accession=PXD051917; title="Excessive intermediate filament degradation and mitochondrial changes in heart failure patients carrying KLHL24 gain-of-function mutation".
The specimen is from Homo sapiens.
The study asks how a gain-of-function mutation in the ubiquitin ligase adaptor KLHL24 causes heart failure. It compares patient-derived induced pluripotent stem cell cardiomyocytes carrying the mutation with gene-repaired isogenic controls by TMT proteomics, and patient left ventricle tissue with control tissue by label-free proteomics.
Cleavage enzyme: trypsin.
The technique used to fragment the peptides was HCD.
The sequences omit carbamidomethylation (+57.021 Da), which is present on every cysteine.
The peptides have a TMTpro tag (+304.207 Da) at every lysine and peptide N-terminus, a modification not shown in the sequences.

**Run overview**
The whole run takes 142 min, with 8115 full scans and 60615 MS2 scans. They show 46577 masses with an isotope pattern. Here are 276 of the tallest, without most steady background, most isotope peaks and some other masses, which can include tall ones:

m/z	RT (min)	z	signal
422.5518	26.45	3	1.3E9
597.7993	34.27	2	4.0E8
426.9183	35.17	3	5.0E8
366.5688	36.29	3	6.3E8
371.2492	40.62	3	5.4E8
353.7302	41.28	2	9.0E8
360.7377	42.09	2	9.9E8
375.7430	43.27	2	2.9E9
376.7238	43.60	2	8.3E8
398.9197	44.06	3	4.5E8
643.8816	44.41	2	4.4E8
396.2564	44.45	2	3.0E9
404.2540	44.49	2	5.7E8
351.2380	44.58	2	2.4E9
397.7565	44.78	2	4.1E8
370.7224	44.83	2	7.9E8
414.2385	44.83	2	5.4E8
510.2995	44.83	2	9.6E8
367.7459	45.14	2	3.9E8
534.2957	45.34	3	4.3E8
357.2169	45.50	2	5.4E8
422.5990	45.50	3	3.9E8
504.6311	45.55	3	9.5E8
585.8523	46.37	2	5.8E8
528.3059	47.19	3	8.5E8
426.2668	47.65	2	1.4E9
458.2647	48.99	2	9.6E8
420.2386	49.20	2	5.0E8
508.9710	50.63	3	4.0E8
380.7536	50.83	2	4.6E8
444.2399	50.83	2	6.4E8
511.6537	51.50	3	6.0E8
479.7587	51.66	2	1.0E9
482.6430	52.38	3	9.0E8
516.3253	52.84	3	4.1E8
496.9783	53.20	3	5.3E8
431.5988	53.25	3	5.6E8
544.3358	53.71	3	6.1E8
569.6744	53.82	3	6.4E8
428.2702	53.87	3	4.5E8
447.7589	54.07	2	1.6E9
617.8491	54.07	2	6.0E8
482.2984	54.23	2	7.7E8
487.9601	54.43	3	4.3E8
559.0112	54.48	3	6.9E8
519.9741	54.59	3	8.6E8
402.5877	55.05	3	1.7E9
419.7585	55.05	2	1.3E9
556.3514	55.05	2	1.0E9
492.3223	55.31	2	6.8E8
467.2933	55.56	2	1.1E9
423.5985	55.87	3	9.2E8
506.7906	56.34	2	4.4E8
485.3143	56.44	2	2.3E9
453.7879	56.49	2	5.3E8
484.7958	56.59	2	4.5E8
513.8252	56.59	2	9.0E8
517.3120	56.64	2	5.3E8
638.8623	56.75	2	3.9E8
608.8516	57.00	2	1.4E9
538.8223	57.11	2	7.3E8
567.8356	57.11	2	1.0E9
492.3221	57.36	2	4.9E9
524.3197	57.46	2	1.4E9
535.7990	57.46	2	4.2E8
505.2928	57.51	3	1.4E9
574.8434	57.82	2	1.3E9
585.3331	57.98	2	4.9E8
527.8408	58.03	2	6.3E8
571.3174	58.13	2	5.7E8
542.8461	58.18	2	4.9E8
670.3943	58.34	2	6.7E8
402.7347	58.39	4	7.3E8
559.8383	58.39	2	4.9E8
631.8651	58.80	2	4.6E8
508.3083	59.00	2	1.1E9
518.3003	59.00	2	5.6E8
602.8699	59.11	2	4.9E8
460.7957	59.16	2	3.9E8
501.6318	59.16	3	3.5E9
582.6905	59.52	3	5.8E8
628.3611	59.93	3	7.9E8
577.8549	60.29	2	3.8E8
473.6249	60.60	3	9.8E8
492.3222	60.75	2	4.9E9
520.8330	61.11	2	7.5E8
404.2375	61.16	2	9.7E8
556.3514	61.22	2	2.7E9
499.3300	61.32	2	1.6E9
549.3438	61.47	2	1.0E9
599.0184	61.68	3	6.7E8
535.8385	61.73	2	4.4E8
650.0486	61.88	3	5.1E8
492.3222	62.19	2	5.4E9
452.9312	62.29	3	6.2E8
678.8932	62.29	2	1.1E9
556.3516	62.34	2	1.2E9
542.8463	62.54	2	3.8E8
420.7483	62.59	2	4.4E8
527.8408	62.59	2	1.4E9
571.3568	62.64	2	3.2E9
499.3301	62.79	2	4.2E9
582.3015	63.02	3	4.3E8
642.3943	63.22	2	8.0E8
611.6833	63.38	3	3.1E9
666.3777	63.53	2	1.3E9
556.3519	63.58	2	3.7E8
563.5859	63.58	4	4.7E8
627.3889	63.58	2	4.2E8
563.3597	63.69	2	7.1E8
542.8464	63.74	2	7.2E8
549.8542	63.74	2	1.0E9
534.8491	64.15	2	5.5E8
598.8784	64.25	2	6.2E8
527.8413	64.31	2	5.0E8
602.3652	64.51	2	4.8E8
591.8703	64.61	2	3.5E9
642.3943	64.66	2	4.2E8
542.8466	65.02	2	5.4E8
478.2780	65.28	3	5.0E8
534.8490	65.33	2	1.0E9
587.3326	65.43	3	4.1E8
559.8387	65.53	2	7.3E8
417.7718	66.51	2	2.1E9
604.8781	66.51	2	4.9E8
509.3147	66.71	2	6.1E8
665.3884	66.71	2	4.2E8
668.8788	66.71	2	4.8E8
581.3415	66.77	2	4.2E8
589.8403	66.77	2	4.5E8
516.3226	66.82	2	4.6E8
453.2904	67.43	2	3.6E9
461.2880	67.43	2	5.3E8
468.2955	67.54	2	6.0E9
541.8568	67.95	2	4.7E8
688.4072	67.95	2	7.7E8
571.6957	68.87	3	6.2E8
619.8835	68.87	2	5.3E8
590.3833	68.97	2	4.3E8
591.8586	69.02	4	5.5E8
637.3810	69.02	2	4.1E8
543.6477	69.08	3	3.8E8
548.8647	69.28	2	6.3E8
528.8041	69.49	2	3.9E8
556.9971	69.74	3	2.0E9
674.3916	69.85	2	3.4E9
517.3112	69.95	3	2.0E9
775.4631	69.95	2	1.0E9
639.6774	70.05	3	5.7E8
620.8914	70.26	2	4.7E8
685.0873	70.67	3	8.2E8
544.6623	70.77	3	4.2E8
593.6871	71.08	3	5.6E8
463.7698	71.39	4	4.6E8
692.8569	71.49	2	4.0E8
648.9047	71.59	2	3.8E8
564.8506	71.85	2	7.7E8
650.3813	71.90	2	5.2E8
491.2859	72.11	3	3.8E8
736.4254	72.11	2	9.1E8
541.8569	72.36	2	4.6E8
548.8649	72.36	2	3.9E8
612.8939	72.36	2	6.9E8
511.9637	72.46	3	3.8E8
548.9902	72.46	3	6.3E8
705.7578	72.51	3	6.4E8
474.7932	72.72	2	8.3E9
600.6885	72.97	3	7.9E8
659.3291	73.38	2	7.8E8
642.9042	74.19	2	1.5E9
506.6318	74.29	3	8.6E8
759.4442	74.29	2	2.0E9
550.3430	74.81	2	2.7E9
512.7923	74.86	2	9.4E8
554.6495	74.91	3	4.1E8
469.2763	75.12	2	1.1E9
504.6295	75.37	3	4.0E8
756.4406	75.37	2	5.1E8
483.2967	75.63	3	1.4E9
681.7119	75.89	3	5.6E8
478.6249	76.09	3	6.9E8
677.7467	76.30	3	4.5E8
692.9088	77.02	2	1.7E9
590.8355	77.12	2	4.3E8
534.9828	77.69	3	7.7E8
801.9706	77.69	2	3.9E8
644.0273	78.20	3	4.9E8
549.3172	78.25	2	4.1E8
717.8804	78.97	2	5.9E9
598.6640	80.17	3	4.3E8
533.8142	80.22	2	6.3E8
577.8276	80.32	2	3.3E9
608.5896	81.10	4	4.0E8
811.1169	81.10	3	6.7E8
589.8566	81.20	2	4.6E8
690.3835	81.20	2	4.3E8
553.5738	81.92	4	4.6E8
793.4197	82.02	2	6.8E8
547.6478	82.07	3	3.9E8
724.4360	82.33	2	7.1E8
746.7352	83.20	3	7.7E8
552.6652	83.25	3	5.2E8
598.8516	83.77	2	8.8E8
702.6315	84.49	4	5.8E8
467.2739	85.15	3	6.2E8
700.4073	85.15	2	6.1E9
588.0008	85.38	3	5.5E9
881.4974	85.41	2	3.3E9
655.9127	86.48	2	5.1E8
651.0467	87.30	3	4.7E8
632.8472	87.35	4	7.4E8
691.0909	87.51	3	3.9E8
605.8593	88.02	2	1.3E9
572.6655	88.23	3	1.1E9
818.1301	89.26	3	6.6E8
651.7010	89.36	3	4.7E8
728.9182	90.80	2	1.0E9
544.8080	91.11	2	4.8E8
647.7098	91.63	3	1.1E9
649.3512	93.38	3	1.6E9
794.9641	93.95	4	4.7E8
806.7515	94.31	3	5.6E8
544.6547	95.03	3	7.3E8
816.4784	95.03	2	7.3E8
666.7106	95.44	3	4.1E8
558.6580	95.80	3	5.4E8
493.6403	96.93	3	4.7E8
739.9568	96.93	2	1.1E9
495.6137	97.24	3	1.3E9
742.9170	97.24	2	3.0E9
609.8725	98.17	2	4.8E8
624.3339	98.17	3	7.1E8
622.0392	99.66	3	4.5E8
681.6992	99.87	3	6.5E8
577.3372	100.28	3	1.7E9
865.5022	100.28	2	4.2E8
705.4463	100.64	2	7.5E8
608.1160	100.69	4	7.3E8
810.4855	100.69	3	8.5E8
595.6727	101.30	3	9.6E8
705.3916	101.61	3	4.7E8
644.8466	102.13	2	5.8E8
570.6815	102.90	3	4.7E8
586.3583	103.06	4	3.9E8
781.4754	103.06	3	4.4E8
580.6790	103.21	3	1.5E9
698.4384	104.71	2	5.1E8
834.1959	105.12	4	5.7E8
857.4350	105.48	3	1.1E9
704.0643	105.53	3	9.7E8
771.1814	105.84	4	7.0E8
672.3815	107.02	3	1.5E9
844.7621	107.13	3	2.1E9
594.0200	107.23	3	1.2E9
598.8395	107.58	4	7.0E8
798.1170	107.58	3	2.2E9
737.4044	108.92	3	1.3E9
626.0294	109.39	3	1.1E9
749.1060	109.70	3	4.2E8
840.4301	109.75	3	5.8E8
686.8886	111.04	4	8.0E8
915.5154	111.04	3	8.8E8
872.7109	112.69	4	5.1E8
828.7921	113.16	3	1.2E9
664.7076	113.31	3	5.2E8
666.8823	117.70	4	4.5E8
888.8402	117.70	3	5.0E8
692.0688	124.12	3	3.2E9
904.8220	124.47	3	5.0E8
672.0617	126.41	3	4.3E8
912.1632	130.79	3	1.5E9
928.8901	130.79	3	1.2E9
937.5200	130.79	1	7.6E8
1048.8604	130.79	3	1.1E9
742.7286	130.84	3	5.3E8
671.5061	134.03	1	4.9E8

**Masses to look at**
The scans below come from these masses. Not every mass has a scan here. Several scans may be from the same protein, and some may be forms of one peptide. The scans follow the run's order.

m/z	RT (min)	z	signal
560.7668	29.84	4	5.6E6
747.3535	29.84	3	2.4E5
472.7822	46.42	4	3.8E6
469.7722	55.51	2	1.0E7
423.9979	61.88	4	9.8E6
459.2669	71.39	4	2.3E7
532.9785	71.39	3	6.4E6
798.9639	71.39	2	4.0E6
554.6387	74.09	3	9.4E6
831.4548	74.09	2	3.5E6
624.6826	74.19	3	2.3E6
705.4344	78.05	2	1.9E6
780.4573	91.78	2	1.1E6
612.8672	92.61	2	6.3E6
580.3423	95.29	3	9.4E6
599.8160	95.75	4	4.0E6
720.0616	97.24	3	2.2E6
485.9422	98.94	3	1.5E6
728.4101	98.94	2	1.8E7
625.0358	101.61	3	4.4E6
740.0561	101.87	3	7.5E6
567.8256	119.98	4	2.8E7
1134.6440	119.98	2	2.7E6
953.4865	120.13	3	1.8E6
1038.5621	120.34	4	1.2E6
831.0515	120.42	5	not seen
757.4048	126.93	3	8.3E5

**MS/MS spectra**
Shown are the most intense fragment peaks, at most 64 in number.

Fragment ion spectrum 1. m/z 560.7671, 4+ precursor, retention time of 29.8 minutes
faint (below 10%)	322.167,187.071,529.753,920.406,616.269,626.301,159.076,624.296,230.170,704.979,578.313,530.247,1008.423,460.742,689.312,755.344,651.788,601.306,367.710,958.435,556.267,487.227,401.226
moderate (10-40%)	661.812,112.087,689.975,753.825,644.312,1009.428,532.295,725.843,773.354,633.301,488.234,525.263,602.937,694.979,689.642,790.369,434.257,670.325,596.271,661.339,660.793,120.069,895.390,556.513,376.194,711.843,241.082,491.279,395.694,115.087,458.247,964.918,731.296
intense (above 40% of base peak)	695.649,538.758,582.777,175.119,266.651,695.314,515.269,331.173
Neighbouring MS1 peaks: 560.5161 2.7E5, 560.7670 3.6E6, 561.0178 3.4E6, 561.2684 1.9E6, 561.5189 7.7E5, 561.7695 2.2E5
Rank 1: EGSRGEEDTGQEEGGSRR
Confidence in the match: near certain
From: E3 ubiquitin-protein ligase HUWE1 (HUWE1, Q7Z6Z7)
Assignments: 538.758 = y10^2, 582.777 = b8^2, 175.119 = y1, 266.651 = y5^2, 515.269 = y5-NH3, 331.173 = y6^2, 661.812 = b10^2, 112.087 = R-NH3 immonium, 689.975 = b17^3 M+2, 753.825 = y14^2, 644.312 = y6-NH3, 532.295 = y5, 725.843 = b11^2, 773.354 = y7-NH3, 633.301 = b9^2, 488.234 = y9^2, 525.263 = b7^2, 602.937 = y17^3, 689.642 = b17^3 M+1, 434.257 = b1, 596.271 = y11^2, 661.339 = y6, 660.793 = y12^2, 895.390 = y17-NH3^2, 556.513 = parent-NH3^4, 491.279 = b2, 395.694 = y7^2, 458.247 = y4-NH3, 322.167 = y6-H2O^2, 187.071 = int(GE), 529.753 = y10-H2O^2, 159.076 = int(TG), 624.296 = b9-H2O^2, 578.313 = b3, 530.247 = y10-NH3^2, 460.742 = b6^2, 689.312 = b17^3, 651.788 = y12-H2O^2, 367.710 = b4^2, 958.435 = y9-NH3, 556.267 = parent-H2O^4, 401.226 = y3-NH3

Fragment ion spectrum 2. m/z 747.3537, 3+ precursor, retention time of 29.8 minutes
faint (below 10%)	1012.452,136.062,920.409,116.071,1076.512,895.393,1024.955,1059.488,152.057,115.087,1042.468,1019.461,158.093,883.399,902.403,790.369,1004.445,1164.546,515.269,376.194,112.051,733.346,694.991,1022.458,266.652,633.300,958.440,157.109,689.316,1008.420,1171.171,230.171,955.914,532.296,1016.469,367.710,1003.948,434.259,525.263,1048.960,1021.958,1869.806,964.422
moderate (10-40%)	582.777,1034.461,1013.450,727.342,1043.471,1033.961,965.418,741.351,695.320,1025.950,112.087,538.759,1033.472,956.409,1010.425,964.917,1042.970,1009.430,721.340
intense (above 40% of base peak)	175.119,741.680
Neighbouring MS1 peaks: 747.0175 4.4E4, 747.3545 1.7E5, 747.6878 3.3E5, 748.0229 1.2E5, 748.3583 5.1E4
The same neutral mass as scan 1, in a different charge state and at about the same time. The peaks in common include scan 1's b4^2, b7^2, b8^2, b9^2, y1, y5, y5^2 and y10^2.
Rank 1: EGSRGEEDTGQEEGGSRR
Confidence in the match: near certain
From: E3 ubiquitin-protein ligase HUWE1 (HUWE1, Q7Z6Z7)
Assignments: 175.119 = y1, 741.680 = parent-NH3^3, 582.777 = b8^2, 741.351 = parent-H2O^3, 112.087 = R-NH3 immonium, 538.759 = y10^2, 1033.472 = b17^2, 1076.512 = y10, 895.393 = y17-NH3^2, 1024.955 = b17-NH3^2, 1059.488 = y10-NH3, 158.093 = y1-NH3, 883.399 = b14^2, 1164.546 = b8, 515.269 = y5-NH3, 266.652 = y5^2, 633.300 = b9^2, 958.440 = y9-NH3, 157.109 = y1-H2O, 532.296 = y5, 367.710 = b4^2, 434.259 = b1, 525.263 = b7^2

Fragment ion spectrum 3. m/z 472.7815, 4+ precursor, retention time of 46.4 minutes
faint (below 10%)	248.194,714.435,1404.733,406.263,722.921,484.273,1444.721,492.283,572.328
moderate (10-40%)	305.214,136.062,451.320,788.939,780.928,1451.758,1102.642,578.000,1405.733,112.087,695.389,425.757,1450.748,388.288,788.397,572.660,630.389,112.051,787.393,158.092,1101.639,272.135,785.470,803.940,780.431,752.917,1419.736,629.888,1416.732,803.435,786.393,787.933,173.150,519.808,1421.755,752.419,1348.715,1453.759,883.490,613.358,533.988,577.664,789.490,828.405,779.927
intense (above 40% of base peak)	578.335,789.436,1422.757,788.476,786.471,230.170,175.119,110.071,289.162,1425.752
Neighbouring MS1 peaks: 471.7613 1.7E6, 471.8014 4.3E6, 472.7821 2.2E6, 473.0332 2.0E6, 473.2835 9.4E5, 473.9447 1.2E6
Rank 1: GKEDKENR
Confidence in the match: very likely
From: E3 ubiquitin-protein ligase HUWE1 (HUWE1, Q7Z6Z7)
Assignments: 175.119 = y1, 289.162 = y2, 305.214 = tag ion, 112.087 = R-NH3 immonium, 425.757 = y4^2, 158.092 = y1-NH3, 272.135 = y2-NH3, 519.808 = b4^2, 533.988 = b6^3

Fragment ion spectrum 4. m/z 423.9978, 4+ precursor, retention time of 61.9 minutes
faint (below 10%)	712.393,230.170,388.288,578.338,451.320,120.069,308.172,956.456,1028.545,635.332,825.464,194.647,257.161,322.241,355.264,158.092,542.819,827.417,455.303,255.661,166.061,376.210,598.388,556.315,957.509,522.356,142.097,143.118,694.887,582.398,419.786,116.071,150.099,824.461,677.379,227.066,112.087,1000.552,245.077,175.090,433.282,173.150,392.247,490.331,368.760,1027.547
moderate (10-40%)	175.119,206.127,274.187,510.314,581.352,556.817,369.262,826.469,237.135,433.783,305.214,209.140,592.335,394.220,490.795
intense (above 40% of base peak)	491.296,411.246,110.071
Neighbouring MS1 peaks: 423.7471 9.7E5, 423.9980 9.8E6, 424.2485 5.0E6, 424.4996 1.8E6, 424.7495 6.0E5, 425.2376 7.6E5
Rank 1: KEDMAVHVR
Confidence in the match: near certain
From: E3 ubiquitin-protein ligase HUWE1 (HUWE1, Q7Z6Z7)
Assignments: 491.296 = b3^2, 411.246 = y3, 110.071 = H immonium, 175.119 = y1, 206.127 = y3^2, 274.187 = y2, 510.314 = y4, 581.352 = y5, 556.817 = b4^2, 369.262 = b1^2, 237.135 = int(VH), 433.783 = b2^2, 305.214 = tag ion, 209.140 = int(VH-CO), 592.335 = b5^2, 394.220 = y3-NH3, 712.393 = y6, 308.172 = int(AVH), 956.456 = y8, 257.161 = y2-NH3, 158.092 = y1-NH3, 827.417 = y7, 255.661 = y4^2, 227.066 = int(ED-H2O), 112.087 = R-NH3 immonium, 245.077 = int(ED)

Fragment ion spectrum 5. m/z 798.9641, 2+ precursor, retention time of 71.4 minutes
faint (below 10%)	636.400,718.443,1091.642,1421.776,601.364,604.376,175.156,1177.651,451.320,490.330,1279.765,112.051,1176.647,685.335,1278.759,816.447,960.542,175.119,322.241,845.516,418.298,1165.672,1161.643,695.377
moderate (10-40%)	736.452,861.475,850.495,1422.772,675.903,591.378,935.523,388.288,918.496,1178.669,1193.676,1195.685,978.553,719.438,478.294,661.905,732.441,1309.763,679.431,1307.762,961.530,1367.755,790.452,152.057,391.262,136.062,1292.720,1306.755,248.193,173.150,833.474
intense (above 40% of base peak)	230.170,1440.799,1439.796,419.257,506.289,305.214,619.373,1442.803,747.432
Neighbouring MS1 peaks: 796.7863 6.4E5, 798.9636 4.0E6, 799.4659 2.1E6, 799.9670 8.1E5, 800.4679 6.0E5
Rank 1: NSLQNGKLD
Confidence in the match: near certain
From: TLC domain-containing protein 4 (TLCD4, Q96MV1)
Assignments: 419.257 = b1, 506.289 = b2, 305.214 = tag ion, 619.373 = b3, 747.432 = b4, 736.452 = y4, 861.475 = b5, 850.495 = y5, 675.903 = b7^2, 591.378 = a3, 918.496 = b6, 1178.669 = y8, 978.553 = y6, 719.438 = a4, 478.294 = a2, 732.441 = b8^2, 679.431 = y3, 961.530 = y6-NH3, 790.452 = parent-NH3^2, 391.262 = a1, 833.474 = y5-NH3, 718.443 = y4-H2O, 1091.642 = y7, 601.364 = b3-H2O, 604.376 = int(NGK), 490.330 = int(GK), 960.542 = y6-H2O, 1161.643 = y8-NH3

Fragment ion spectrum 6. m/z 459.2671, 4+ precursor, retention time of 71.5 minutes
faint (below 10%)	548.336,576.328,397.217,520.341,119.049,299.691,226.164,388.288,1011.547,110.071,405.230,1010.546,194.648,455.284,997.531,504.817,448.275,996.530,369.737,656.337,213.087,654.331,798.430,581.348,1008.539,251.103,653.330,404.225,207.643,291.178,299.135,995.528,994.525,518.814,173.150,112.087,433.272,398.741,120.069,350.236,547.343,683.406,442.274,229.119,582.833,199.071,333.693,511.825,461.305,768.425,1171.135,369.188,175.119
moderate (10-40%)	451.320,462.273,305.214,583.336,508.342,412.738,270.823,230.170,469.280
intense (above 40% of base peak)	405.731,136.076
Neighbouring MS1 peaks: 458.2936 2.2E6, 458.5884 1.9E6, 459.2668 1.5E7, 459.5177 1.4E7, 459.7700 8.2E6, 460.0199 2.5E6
Rank 1: LQHLAESWGGK
Confidence in the match: very likely
From: E3 ubiquitin-protein ligase HUWE1 (HUWE1, Q7Z6Z7)
Assignments: 451.320 = y1, 305.214 = tag ion, 508.342 = y2, 548.336 = y3-NH3, 576.328 = y8^2, 226.164 = y1^2, 110.071 = H immonium

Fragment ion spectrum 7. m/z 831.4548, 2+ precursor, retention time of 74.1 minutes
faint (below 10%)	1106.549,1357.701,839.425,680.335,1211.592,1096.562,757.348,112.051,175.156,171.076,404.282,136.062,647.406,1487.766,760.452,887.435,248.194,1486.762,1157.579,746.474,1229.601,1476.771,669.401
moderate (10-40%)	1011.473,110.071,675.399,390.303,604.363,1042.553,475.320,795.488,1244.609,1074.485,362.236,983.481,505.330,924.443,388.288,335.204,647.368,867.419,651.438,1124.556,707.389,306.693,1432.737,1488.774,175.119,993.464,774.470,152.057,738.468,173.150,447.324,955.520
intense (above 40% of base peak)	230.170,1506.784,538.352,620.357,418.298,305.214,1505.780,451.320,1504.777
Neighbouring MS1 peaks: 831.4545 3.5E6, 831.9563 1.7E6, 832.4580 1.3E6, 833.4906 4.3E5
Rank 1: LSDSCGSISK
Confidence in the match: near certain
From: G protein-regulated inducer of neurite outgrowth 3 (GPRIN3, Q6ZVF9)
Assignments: 538.352 = y2, 620.357 = b3, 418.298 = b1, 305.214 = tag ion, 451.320 = y1, 1011.473 = b7, 390.303 = a1, 1042.553 = y7, 795.488 = y5, 1244.609 = y9, 983.481 = a7, 505.330 = b2, 924.443 = b6, 867.419 = b5, 651.438 = y3, 1124.556 = b8, 707.389 = b4, 993.464 = b7-H2O, 738.468 = y4, 955.520 = y6, 1106.549 = b8-H2O, 839.425 = a5, 1211.592 = b9, 1096.562 = a8, 1157.579 = y8

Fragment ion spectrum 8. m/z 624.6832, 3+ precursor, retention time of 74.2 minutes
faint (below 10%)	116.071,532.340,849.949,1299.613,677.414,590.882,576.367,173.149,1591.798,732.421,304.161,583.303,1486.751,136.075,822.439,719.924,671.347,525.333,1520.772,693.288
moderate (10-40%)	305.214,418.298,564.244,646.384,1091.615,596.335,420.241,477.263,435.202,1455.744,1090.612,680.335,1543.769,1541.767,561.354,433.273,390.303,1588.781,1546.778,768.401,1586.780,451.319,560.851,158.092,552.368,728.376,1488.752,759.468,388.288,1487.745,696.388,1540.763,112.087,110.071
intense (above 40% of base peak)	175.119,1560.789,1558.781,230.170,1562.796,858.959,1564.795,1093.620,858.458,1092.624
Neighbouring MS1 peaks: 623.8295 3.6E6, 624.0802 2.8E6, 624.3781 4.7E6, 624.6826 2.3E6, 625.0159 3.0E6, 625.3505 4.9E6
Rank 1: QVNIVGTSPPSQPSR at M+1
Confidence in the match: very likely
From: Protein sidekick-2 (SDK2, Q58EX2)
Assignments: 175.119 = y1, 305.214 = tag ion, 646.384 = b3, 433.273 = b1, 768.401 = y7, 158.092 = y1-NH3, 759.468 = b4, 112.087 = R-NH3 immonium, 532.340 = b2, 671.347 = y6

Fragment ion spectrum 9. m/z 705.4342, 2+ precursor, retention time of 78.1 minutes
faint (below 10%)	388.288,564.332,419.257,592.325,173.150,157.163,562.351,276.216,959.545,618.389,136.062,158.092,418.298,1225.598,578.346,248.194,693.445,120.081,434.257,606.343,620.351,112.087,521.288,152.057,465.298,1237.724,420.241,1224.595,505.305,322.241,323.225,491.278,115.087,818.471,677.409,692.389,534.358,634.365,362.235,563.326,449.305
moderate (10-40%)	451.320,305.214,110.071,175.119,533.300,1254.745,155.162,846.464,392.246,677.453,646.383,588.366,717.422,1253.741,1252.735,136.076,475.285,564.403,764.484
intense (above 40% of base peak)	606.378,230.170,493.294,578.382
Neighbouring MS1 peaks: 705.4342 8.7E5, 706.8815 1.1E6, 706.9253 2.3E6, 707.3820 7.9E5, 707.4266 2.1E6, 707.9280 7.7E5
Rank 1: NNIAEIK
Confidence in the match: near certain
From: Intermembrane lipid transfer protein VPS13C (VPS13C, Q709C8)
Assignments: 451.320 = y1, 305.214 = tag ion, 533.300 = b2, 846.464 = b5, 646.383 = b3, 717.422 = b4, 564.403 = y2, 764.484 = y4, 419.257 = b1, 959.545 = b6, 618.389 = a3, 693.445 = y3, 505.305 = a2, 818.471 = a5

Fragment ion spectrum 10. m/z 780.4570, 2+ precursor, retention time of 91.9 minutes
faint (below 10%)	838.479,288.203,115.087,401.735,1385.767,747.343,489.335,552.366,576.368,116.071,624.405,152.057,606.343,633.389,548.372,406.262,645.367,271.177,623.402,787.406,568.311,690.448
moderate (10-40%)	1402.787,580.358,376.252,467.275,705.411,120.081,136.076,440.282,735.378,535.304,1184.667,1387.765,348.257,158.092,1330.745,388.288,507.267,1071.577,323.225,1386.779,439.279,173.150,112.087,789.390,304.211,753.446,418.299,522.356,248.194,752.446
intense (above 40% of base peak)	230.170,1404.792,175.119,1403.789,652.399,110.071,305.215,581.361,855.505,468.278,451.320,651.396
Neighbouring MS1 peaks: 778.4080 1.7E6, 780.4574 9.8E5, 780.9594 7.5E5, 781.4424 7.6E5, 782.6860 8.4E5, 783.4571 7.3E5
Rank 1: ALSEPLSAAQLR
Confidence in the match: near certain
From: Cholinephosphotransferase 1 (CHPT1, Q8WUD6)
Assignments: 175.119 = y1, 305.215 = tag ion, 855.505 = y8, 376.252 = b1, 705.411 = b4, 1184.667 = y11, 348.257 = a1, 158.092 = y1-NH3, 1071.577 = y10, 112.087 = R-NH3 immonium, 838.479 = y8-NH3, 288.203 = y2, 489.335 = b2, 576.368 = b3, 548.372 = a3, 645.367 = y6, 271.177 = y2-NH3, 568.311 = int(PLSAAQ)

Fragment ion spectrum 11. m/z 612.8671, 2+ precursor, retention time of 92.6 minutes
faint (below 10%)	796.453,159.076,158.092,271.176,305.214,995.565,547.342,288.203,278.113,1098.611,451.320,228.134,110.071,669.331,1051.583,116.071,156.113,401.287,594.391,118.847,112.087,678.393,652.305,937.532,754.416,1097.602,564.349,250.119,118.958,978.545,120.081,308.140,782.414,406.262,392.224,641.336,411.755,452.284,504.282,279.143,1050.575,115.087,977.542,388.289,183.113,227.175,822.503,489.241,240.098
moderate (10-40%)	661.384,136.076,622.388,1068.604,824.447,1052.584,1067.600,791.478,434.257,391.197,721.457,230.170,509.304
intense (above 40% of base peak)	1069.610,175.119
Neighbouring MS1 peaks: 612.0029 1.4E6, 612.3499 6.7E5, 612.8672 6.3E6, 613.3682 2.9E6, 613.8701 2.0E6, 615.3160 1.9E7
Rank 1: EINYILR
Confidence in the match: near certain
From: E3 ubiquitin-protein ligase HUWE1 (HUWE1, Q7Z6Z7)
Assignments: 175.119 = y1, 661.384 = b3, 136.076 = Y immonium, 824.447 = b4, 791.478 = y6, 434.257 = b1, 391.197 = int(INY), 796.453 = a4, 158.092 = y1-NH3, 271.176 = y2-NH3, 305.214 = tag ion, 547.342 = b2, 288.203 = y2, 401.287 = y3, 112.087 = R-NH3 immonium, 678.393 = y5, 937.532 = b5, 564.349 = y4, 406.262 = a1, 504.282 = int(INYI)

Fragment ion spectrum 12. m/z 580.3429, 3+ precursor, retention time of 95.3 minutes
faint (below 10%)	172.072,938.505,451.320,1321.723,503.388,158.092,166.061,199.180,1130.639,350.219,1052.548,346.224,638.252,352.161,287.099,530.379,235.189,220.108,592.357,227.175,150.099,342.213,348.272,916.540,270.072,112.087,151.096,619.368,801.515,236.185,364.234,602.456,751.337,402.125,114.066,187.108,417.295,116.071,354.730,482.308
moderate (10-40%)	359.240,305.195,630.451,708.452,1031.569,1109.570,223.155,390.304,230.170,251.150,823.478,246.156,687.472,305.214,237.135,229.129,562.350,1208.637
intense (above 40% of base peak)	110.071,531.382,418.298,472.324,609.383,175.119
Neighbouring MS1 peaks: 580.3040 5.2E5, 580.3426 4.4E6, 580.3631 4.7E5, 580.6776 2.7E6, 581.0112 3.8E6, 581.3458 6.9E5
Rank 1: LLVGNDDVHIIAR
Confidence in the match: near certain
From: E3 ubiquitin-protein ligase HUWE1 (HUWE1, Q7Z6Z7)
Assignments: 110.071 = H immonium, 531.382 = b2, 418.298 = b1, 472.324 = y4, 609.383 = y5, 175.119 = y1, 359.240 = y3, 305.195 = y5^2, 630.451 = b3, 708.452 = y6, 1031.569 = b7, 1109.570 = y10, 223.155 = int(HI-CO), 390.304 = a1, 251.150 = int(HI), 823.478 = y7, 246.156 = y2, 687.472 = b4, 305.214 = tag ion, 237.135 = int(VH), 229.129 = y2-NH3, 1208.637 = y11, 172.072 = int(GN), 938.505 = y8, 1321.723 = y12, 503.388 = a2, 158.092 = y1-NH3, 199.180 = int(II-CO), 1130.639 = b8, 350.219 = int(VHI), 1052.548 = y9, 352.161 = int(DVH), 287.099 = int(GND), 592.357 = y5-NH3, 227.175 = int(II), 342.213 = y3-NH3, 916.540 = b6, 112.087 = R-NH3 immonium, 801.515 = b5, 364.234 = int(HII), 602.456 = a3, 402.125 = int(GNDD), 354.730 = y6^2

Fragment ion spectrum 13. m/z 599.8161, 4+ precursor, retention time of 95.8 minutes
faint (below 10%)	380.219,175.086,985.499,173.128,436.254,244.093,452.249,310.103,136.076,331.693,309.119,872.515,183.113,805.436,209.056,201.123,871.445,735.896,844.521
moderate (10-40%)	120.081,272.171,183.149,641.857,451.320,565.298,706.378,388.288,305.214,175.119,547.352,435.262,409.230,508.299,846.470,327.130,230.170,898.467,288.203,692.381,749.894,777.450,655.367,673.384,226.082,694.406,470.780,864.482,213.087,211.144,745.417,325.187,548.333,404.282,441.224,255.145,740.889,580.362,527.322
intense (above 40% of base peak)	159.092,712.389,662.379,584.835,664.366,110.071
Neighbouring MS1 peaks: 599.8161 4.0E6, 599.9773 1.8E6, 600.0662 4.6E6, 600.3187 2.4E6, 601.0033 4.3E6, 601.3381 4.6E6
Rank 1: VPRPDALDNESWGFVHPR
Confidence in the match: near certain
From: Reticulophagy regulator 3 (RETREG3, Q86VR2)
Assignments: 159.092 = W immonium, 712.389 = y6, 584.835 = b8^2, 110.071 = H immonium, 120.081 = F immonium, 272.171 = y2, 641.857 = b9^2, 706.378 = b10^2, 305.214 = tag ion, 175.119 = y1, 435.262 = b5^2, 409.230 = y3, 508.299 = y4, 898.467 = y7, 749.894 = b11^2, 655.367 = y5, 226.082 = int(NE-H2O), 470.780 = b6^2, 213.087 = int(PD), 404.282 = b1, 441.224 = y7-NH3^2, 255.145 = y2-NH3, 740.889 = b11-H2O^2, 527.322 = b7^2, 985.499 = y8, 244.093 = int(NE), 871.445 = b13^2

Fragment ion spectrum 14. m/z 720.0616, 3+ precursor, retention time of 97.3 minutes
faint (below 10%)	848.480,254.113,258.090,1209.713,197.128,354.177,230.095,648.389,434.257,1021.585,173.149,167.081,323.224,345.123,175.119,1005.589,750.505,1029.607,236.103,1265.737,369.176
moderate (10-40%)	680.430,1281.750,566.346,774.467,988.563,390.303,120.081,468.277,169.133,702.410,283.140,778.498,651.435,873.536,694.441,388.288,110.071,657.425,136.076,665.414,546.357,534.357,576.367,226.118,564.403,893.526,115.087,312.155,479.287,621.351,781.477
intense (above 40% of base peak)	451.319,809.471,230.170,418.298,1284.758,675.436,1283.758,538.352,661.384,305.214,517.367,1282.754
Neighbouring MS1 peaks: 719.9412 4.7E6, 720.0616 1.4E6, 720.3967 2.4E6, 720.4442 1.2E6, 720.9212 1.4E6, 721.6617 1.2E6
Rank 1: LVYEPCSPVDGVSK
Confidence in the match: near certain
From: Protein sidekick-2 (SDK2, Q58EX2)
Assignments: 451.319 = y1, 809.471 = b4, 418.298 = b1, 538.352 = y2, 305.214 = tag ion, 517.367 = b2, 680.430 = b3, 988.563 = y7-NH3, 390.303 = a1, 694.441 = y4, 136.076 = Y immonium, 312.155 = int(PVD), 781.477 = a4, 345.123 = int(PCS), 1005.589 = y7, 369.176 = int(PVDG)

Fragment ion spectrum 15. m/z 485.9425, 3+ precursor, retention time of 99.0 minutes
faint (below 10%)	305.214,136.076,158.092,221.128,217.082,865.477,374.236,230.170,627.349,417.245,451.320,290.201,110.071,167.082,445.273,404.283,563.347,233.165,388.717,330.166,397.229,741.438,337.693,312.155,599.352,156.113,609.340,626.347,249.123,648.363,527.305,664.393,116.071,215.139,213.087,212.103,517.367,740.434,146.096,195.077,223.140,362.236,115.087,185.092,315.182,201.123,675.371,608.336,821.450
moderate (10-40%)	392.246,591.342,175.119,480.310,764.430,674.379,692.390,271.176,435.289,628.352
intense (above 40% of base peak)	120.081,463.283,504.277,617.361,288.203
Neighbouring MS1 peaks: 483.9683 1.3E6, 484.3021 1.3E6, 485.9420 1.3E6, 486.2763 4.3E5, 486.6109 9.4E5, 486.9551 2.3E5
Rank 1: SAQTFLSEIR
Confidence in the match: near certain
From: Single-stranded DNA-binding protein 2 (SSBP2, P81877) (or a close relative)
Assignments: 120.081 = F immonium, 463.283 = b2, 504.277 = y4, 617.361 = y5, 288.203 = y2, 392.246 = b1, 591.342 = b3, 175.119 = y1, 764.430 = y6, 674.379 = b4-H2O, 692.390 = b4, 271.176 = y2-NH3, 435.289 = a2, 305.214 = tag ion, 158.092 = y1-NH3, 221.128 = int(TF-CO), 217.082 = int(SE), 865.477 = y7, 417.245 = y3, 445.273 = b2-H2O, 563.347 = a3, 330.166 = int(LSE), 312.155 = int(LSE-H2O), 599.352 = y5-H2O, 249.123 = int(TF), 664.393 = a4, 201.123 = int(LS), 821.450 = b5-H2O

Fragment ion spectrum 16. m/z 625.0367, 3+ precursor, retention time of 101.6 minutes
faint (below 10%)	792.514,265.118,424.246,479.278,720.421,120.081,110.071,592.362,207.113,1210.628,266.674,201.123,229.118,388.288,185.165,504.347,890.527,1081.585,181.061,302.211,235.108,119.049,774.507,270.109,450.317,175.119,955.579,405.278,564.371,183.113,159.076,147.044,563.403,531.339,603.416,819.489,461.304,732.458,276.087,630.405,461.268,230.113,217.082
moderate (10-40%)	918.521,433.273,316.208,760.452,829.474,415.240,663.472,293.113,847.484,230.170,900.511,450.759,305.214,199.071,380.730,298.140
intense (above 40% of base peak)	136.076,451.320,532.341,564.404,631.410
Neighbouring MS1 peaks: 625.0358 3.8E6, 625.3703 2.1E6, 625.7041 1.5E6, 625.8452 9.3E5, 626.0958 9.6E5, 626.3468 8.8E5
Rank 1: QVVESAYEVIK
Confidence in the match: near certain
From: L-lactate dehydrogenase A chain (LDHA, P00338)
Assignments: 136.076 = Y immonium, 451.320 = y1, 532.341 = b2, 564.404 = y2, 631.410 = b3, 918.521 = b6, 433.273 = b1, 760.452 = b4, 829.474 = b5-H2O, 663.472 = y3, 293.113 = int(YE), 847.484 = b5, 900.511 = b6-H2O, 305.214 = tag ion, 199.071 = int(ES-H2O), 792.514 = y4, 265.118 = int(YE-CO), 207.113 = int(AY-CO), 1210.628 = b8, 201.123 = int(VE-CO), 229.118 = int(VE), 504.347 = a2, 890.527 = a6, 1081.585 = b7, 235.108 = int(AY), 774.507 = y4-H2O, 955.579 = y5, 405.278 = a1, 159.076 = int(SA), 603.416 = a3, 819.489 = a5, 732.458 = a4, 217.082 = int(ES)

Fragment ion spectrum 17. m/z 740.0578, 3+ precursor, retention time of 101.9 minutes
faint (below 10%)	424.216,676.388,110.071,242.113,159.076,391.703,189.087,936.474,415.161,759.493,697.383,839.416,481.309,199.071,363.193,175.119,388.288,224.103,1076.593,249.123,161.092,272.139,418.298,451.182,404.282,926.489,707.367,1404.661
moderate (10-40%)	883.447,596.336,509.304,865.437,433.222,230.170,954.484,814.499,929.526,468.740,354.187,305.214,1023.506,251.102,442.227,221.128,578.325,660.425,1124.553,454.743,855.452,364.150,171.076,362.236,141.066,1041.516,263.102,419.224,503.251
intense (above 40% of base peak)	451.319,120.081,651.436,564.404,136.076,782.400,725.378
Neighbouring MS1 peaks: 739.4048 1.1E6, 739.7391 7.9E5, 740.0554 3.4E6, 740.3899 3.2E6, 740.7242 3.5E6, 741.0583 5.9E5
Rank 1: GFSEGTASTFDYSLK
Confidence in the match: near certain
From: Intermembrane lipid transfer protein VPS13C (VPS13C, Q709C8)
Assignments: 451.319 = y1, 120.081 = F immonium, 651.436 = y3, 564.404 = y2, 136.076 = Y immonium, 782.400 = b5, 725.378 = b4, 883.447 = b6, 596.336 = b3, 509.304 = b2, 865.437 = b6-H2O, 954.484 = b7, 814.499 = y4, 929.526 = y5, 305.214 = tag ion, 1023.506 = b8-H2O, 251.102 = int(YS), 221.128 = int(TF-CO), 578.325 = b3-H2O, 1124.553 = b9-H2O, 855.452 = a6, 364.150 = int(FSE), 171.076 = int(ST-H2O), 362.236 = b1, 141.066 = int(GT-H2O), 1041.516 = b8, 263.102 = int(FD), 159.076 = int(GT), 189.087 = int(ST), 936.474 = b7-H2O, 697.383 = a4, 481.309 = a2, 1076.593 = y6, 249.123 = int(TF), 161.092 = int(ST-CO), 451.182 = int(STFD), 926.489 = a7, 707.367 = b4-H2O, 1404.661 = b11

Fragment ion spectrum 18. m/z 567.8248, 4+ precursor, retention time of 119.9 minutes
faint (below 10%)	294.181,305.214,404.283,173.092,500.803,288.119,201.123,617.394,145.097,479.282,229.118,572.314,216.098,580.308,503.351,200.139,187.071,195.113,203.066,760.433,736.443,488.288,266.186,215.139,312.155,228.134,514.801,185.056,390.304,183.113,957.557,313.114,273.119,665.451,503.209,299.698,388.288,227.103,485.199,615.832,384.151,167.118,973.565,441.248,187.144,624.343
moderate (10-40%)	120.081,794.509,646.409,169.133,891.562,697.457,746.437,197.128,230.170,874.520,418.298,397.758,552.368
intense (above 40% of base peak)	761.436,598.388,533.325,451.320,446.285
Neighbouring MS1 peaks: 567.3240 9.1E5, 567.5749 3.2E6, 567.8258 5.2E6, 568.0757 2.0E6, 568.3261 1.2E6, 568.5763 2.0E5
Rank 1: VVNEINIEDLCLTK
Confidence in the match: very likely
From: CDGSH iron-sulfur domain-containing protein 2 (CISD2, Q8N5K1)
Assignments: 451.320 = y1, 746.437 = b4, 552.368 = y2, 305.214 = tag ion, 404.283 = b1, 617.394 = b3, 503.351 = b2, 665.451 = y3, 973.565 = b6
Another precursor seems to contribute: LDLDLTADSQPPVFK, 4+, precursor 567.57. Ions: 533.325 = b2, 598.388 = y2, 646.409 = b3, 697.457 = y3, 761.436 = b4, 794.509 = y4, 874.520 = b5, 891.562 = y5

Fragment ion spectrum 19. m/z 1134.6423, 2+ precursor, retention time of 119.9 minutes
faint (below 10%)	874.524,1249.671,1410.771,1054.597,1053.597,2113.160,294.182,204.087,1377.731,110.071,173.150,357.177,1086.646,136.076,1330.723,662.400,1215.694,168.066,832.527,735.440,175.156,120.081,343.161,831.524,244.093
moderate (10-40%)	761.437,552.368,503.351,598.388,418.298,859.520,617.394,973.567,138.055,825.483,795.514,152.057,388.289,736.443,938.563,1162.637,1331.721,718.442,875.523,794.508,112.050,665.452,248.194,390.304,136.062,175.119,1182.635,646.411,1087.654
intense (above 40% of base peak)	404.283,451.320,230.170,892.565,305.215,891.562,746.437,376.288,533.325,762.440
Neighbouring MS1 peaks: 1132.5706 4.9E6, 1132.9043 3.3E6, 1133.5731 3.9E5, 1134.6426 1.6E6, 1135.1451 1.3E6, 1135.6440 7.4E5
The same neutral mass as scan 18, in a different charge state and at about the same time. Shared peaks include scan 18's b1, b2, b3, b4, b6, y1, y2 and y3.
Rank 1: VVNEINIEDLCLTK
Confidence in the match: near certain
From: CDGSH iron-sulfur domain-containing protein 2 (CISD2, Q8N5K1)
Assignments: 404.283 = b1, 451.320 = y1, 305.215 = tag ion, 746.437 = b4, 376.288 = a1, 552.368 = y2, 503.351 = b2, 859.520 = b5, 617.394 = b3, 973.567 = b6, 825.483 = y4, 938.563 = y5, 718.442 = a4, 665.452 = y3, 1182.635 = y7, 1087.654 = b7 M+1, 1054.597 = y6 M+1, 1053.597 = y6, 357.177 = int(NEI), 1086.646 = b7, 1330.723 = b9, 1215.694 = b8, 343.161 = int(VNE), 831.524 = a5
Another precursor seems to contribute: LDLDLTADSQPPVFK, 2+, precursor 1134.14. Ions: 533.325 = b2, 598.388 = y2, 646.411 = b3, 761.437 = b4, 794.508 = y4, 874.524 = b5, 891.562 = y5

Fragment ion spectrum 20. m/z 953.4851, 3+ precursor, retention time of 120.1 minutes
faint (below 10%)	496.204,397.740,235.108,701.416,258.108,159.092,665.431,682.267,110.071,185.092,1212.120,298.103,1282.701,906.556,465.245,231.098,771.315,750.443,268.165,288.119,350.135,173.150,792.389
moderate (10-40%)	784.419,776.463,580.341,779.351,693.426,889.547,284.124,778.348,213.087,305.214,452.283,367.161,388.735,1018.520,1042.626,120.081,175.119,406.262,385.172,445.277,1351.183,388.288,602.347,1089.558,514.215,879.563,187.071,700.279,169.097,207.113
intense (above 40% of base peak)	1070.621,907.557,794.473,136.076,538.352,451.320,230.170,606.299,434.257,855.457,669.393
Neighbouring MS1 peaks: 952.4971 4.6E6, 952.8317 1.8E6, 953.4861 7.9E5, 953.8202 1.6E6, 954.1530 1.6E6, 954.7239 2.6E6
Rank 1: FQLTLYPDATEGEAYADMSK
Confidence in the match: near certain
From: Intermembrane lipid transfer protein VPS13C (VPS13C, Q709C8)
Assignments: 1070.621 = b6, 907.557 = b5, 794.473 = b4, 136.076 = Y immonium, 538.352 = y2, 451.320 = y1, 855.457 = y5, 669.393 = y3, 784.419 = y4, 776.463 = b4-H2O, 580.341 = b2, 693.426 = b3, 889.547 = b5-H2O, 284.124 = int(PDA), 213.087 = int(PD), 305.214 = tag ion, 452.283 = b1, 1018.520 = y6, 1042.626 = a6, 120.081 = F immonium, 385.172 = int(PDAT), 1089.558 = y7, 514.215 = int(PDATE), 879.563 = a5, 187.071 = int(DA), 207.113 = int(AY-CO), 235.108 = int(AY), 258.108 = int(GEA), 665.431 = a3, 185.092 = int(PD-CO), 1282.701 = b8, 231.098 = int(TE), 288.119 = int(DAT), 350.135 = int(YAD)

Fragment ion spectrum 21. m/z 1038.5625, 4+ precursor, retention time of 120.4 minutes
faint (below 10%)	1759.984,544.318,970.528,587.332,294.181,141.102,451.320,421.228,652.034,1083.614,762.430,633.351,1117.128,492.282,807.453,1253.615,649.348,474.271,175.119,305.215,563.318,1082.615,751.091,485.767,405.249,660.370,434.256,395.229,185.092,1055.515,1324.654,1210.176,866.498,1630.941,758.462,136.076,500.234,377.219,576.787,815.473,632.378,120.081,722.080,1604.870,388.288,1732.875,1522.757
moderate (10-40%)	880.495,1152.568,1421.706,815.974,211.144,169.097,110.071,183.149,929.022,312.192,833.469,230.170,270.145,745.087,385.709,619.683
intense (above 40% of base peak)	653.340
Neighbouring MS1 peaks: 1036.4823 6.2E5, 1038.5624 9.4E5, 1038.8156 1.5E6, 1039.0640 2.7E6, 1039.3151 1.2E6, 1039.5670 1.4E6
Rank 1: ESQLAHIKDEPPPLSPAPLTPATPSSLDPFFSR
Confidence in the match: near certain
From: E3 ubiquitin-protein ligase HUWE1 (HUWE1, Q7Z6Z7)
Assignments: 653.340 = y5, 880.495 = b10^2, 1152.568 = y10, 1421.706 = y13, 815.974 = b9^2, 211.144 = int(PL), 169.097 = int(PA), 110.071 = H immonium, 183.149 = int(PL-CO), 929.022 = b11^2, 312.192 = int(PLT), 833.469 = b5, 270.145 = int(TPA), 619.683 = b11^3, 1759.984 = b10, 544.318 = b9^3, 970.528 = b6, 587.332 = b10^3, 294.181 = int(PLT-H2O), 141.102 = int(PA-CO), 652.034 = b12^3, 1083.614 = b7, 762.430 = b4, 1117.128 = b15-H2O^2, 492.282 = int(PPPLS), 807.453 = b9-NH3^2, 1253.615 = y11, 649.348 = b3, 175.119 = y1, 305.215 = tag ion, 563.318 = int(PPLSPA), 1082.615 = b14^2, 751.091 = b15^3, 485.767 = b6^2, 405.249 = int(PPPL), 434.256 = b1, 395.229 = int(PPLS), 185.092 = int(SP), 1055.515 = y9, 1324.654 = y12, 1210.176 = b17^2, 1630.941 = b9, 758.462 = b8^2, 500.234 = int(PSSLD), 576.787 = y10^2, 120.081 = F immonium, 722.080 = b14^3, 1732.875 = y16, 1522.757 = y14

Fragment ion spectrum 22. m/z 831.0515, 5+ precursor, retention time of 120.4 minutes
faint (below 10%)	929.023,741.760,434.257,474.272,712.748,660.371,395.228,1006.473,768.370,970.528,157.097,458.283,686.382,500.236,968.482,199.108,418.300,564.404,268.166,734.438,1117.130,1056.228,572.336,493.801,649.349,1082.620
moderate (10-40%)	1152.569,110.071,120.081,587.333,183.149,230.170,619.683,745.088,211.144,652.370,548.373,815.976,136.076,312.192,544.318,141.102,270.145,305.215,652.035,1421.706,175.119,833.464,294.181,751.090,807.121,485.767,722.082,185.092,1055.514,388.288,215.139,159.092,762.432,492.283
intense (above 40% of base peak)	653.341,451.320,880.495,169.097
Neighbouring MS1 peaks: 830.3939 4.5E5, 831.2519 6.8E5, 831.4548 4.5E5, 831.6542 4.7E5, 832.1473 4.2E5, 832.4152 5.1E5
The same neutral mass as scan 21, at another charge and at about the same time. Shared peaks include that scan's b14^2, b14^3, b15^3, y1, y5, y9, y10 and y13.
Rank 1: ESQLAHIKDEPPPLSPAPLTPATPSSLDPFFSR
Confidence in the match: near certain
From: E3 ubiquitin-protein ligase HUWE1 (HUWE1, Q7Z6Z7)
Assignments: 653.341 = y5, 880.495 = b10^2, 169.097 = int(PA), 1152.569 = y10, 110.071 = H immonium, 120.081 = F immonium, 587.333 = b10^3, 183.149 = int(PL-CO), 619.683 = b11^3, 211.144 = int(PL), 652.370 = b12^3 M+1, 815.976 = b9^2, 312.192 = int(PLT), 544.318 = b9^3, 141.102 = int(PA-CO), 270.145 = int(TPA), 305.215 = tag ion, 652.035 = b12^3, 1421.706 = y13, 175.119 = y1, 833.464 = b5, 294.181 = int(PLT-H2O), 751.090 = b15^3, 807.121 = b17^3, 485.767 = b6^2, 722.082 = b14^3, 185.092 = int(SP), 1055.514 = y9, 215.139 = int(LT), 762.432 = b4, 492.283 = int(PPPLS), 929.023 = b11^2, 434.257 = b1, 395.228 = int(PPLS), 768.370 = y6, 970.528 = b6, 157.097 = int(SP-CO), 500.236 = int(PSSLD), 968.482 = y8, 199.108 = int(TP), 734.438 = a4, 1117.130 = b15-H2O^2, 649.349 = b3, 1082.620 = b14^2

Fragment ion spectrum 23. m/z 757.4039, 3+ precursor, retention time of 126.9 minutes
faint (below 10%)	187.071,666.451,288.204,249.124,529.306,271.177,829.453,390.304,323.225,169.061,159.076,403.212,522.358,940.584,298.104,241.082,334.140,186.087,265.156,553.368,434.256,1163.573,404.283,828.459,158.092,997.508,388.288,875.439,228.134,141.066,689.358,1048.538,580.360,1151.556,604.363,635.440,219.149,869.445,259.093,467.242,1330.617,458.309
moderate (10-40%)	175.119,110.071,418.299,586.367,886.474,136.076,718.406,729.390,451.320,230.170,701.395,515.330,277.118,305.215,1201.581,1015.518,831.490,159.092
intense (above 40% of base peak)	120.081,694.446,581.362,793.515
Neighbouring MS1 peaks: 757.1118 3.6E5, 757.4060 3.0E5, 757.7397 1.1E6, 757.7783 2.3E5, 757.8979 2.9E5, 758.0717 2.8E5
Rank 1: LYIVFEGEEGQDAGGLLR
Confidence in the match: near certain
From: E3 ubiquitin-protein ligase HUWE1 (HUWE1, Q7Z6Z7)
Assignments: 120.081 = F immonium, 694.446 = b3, 581.362 = b2, 793.515 = b4, 175.119 = y1, 418.299 = b1, 586.367 = y6, 886.474 = y9, 136.076 = Y immonium, 701.395 = y7, 515.330 = y5, 277.118 = int(FE), 305.215 = tag ion, 1201.581 = y12, 1015.518 = y10, 187.071 = int(EG), 666.451 = a3, 288.204 = y2, 249.124 = int(FE-CO), 271.177 = y2-NH3, 829.453 = y8, 390.304 = a1, 169.061 = int(EG-H2O), 159.076 = int(EG-CO), 940.584 = b5, 241.082 = int(EE-H2O), 334.140 = int(FEG), 186.087 = int(GQ), 553.368 = a2, 158.092 = y1-NH3, 997.508 = y10-H2O, 228.134 = int(GGL), 869.445 = y9-NH3, 259.093 = int(EE), 1330.617 = y13, 458.309 = y4

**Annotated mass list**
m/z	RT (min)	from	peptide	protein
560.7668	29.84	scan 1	EGSRGEEDTGQEEGGSRR	HUWE1
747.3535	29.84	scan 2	EGSRGEEDTGQEEGGSRR	HUWE1
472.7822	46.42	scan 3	GKEDKENR	HUWE1
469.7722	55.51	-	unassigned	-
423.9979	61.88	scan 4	KEDMAVHVR	HUWE1
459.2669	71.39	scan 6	LQHLAESWGGK	HUWE1
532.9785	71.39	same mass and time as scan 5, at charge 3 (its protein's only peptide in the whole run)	NSLQNGKLD	TLCD4 (rests on one peptide)
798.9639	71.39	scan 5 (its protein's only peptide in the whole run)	NSLQNGKLD	TLCD4 (rests on one peptide)
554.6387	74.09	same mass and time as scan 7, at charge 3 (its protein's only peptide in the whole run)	LSDSCGSISK	GPRIN3 (rests on one peptide)
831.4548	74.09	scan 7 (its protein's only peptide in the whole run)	LSDSCGSISK	GPRIN3 (rests on one peptide)
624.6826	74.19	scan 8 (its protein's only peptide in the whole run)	QVNIVGTSPPSQPSR at M+1	SDK2 (rests on one peptide)
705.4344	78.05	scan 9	NNIAEIK	VPS13C
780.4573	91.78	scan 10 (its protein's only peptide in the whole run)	ALSEPLSAAQLR	CHPT1 (rests on one peptide)
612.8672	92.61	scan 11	EINYILR	HUWE1
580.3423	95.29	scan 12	LLVGNDDVHIIAR	HUWE1
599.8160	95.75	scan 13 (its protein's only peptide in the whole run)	VPRPDALDNESWGFVHPR	RETREG3 (rests on one peptide)
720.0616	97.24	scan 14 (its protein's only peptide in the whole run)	LVYEPCSPVDGVSK	SDK2 (rests on one peptide)
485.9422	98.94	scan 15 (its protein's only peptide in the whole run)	SAQTFLSEIR	SSBP2 (or a close relative) (rests on one peptide)
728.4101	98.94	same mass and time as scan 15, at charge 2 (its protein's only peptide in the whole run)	SAQTFLSEIR	SSBP2 (or a close relative) (rests on one peptide)
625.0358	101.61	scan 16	QVVESAYEVIK	LDHA
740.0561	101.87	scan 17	GFSEGTASTFDYSLK	VPS13C
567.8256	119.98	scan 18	VVNEINIEDLCLTK	CISD2
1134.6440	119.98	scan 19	VVNEINIEDLCLTK	CISD2
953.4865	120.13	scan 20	FQLTLYPDATEGEAYADMSK	VPS13C
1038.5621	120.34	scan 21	ESQLAHIKDEPPPLSPAPLTPATPSSLDPFFSR	HUWE1
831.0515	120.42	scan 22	ESQLAHIKDEPPPLSPAPLTPATPSSLDPFFSR	HUWE1
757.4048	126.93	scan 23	LYIVFEGEEGQDAGGLLR	HUWE1

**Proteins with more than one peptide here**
- Scans 1, 2, 3, 4, 6, 11, 12, 21, 22 and 23: 8 peptides of E3 ubiquitin-protein ligase HUWE1 (HUWE1, Q7Z6Z7). These scans cover residues 163-173, 1296-1313, 1866-1872, 2606-2618, 2708-2715, 3905-3937, 4014-4022 and 4046-4063 of its 4374 residues.
- Scans 8 and 14: 2 peptides of Protein sidekick-2 (SDK2, Q58EX2). These scans cover residues 1073-1087 and 1759-1772 of its 2172 residues.
- Scans 9, 17 and 20: 3 peptides of Intermembrane lipid transfer protein VPS13C (VPS13C, Q709C8). These scans cover residues 1102-1108, 1672-1691 and 2405-2419 of its 3753 residues.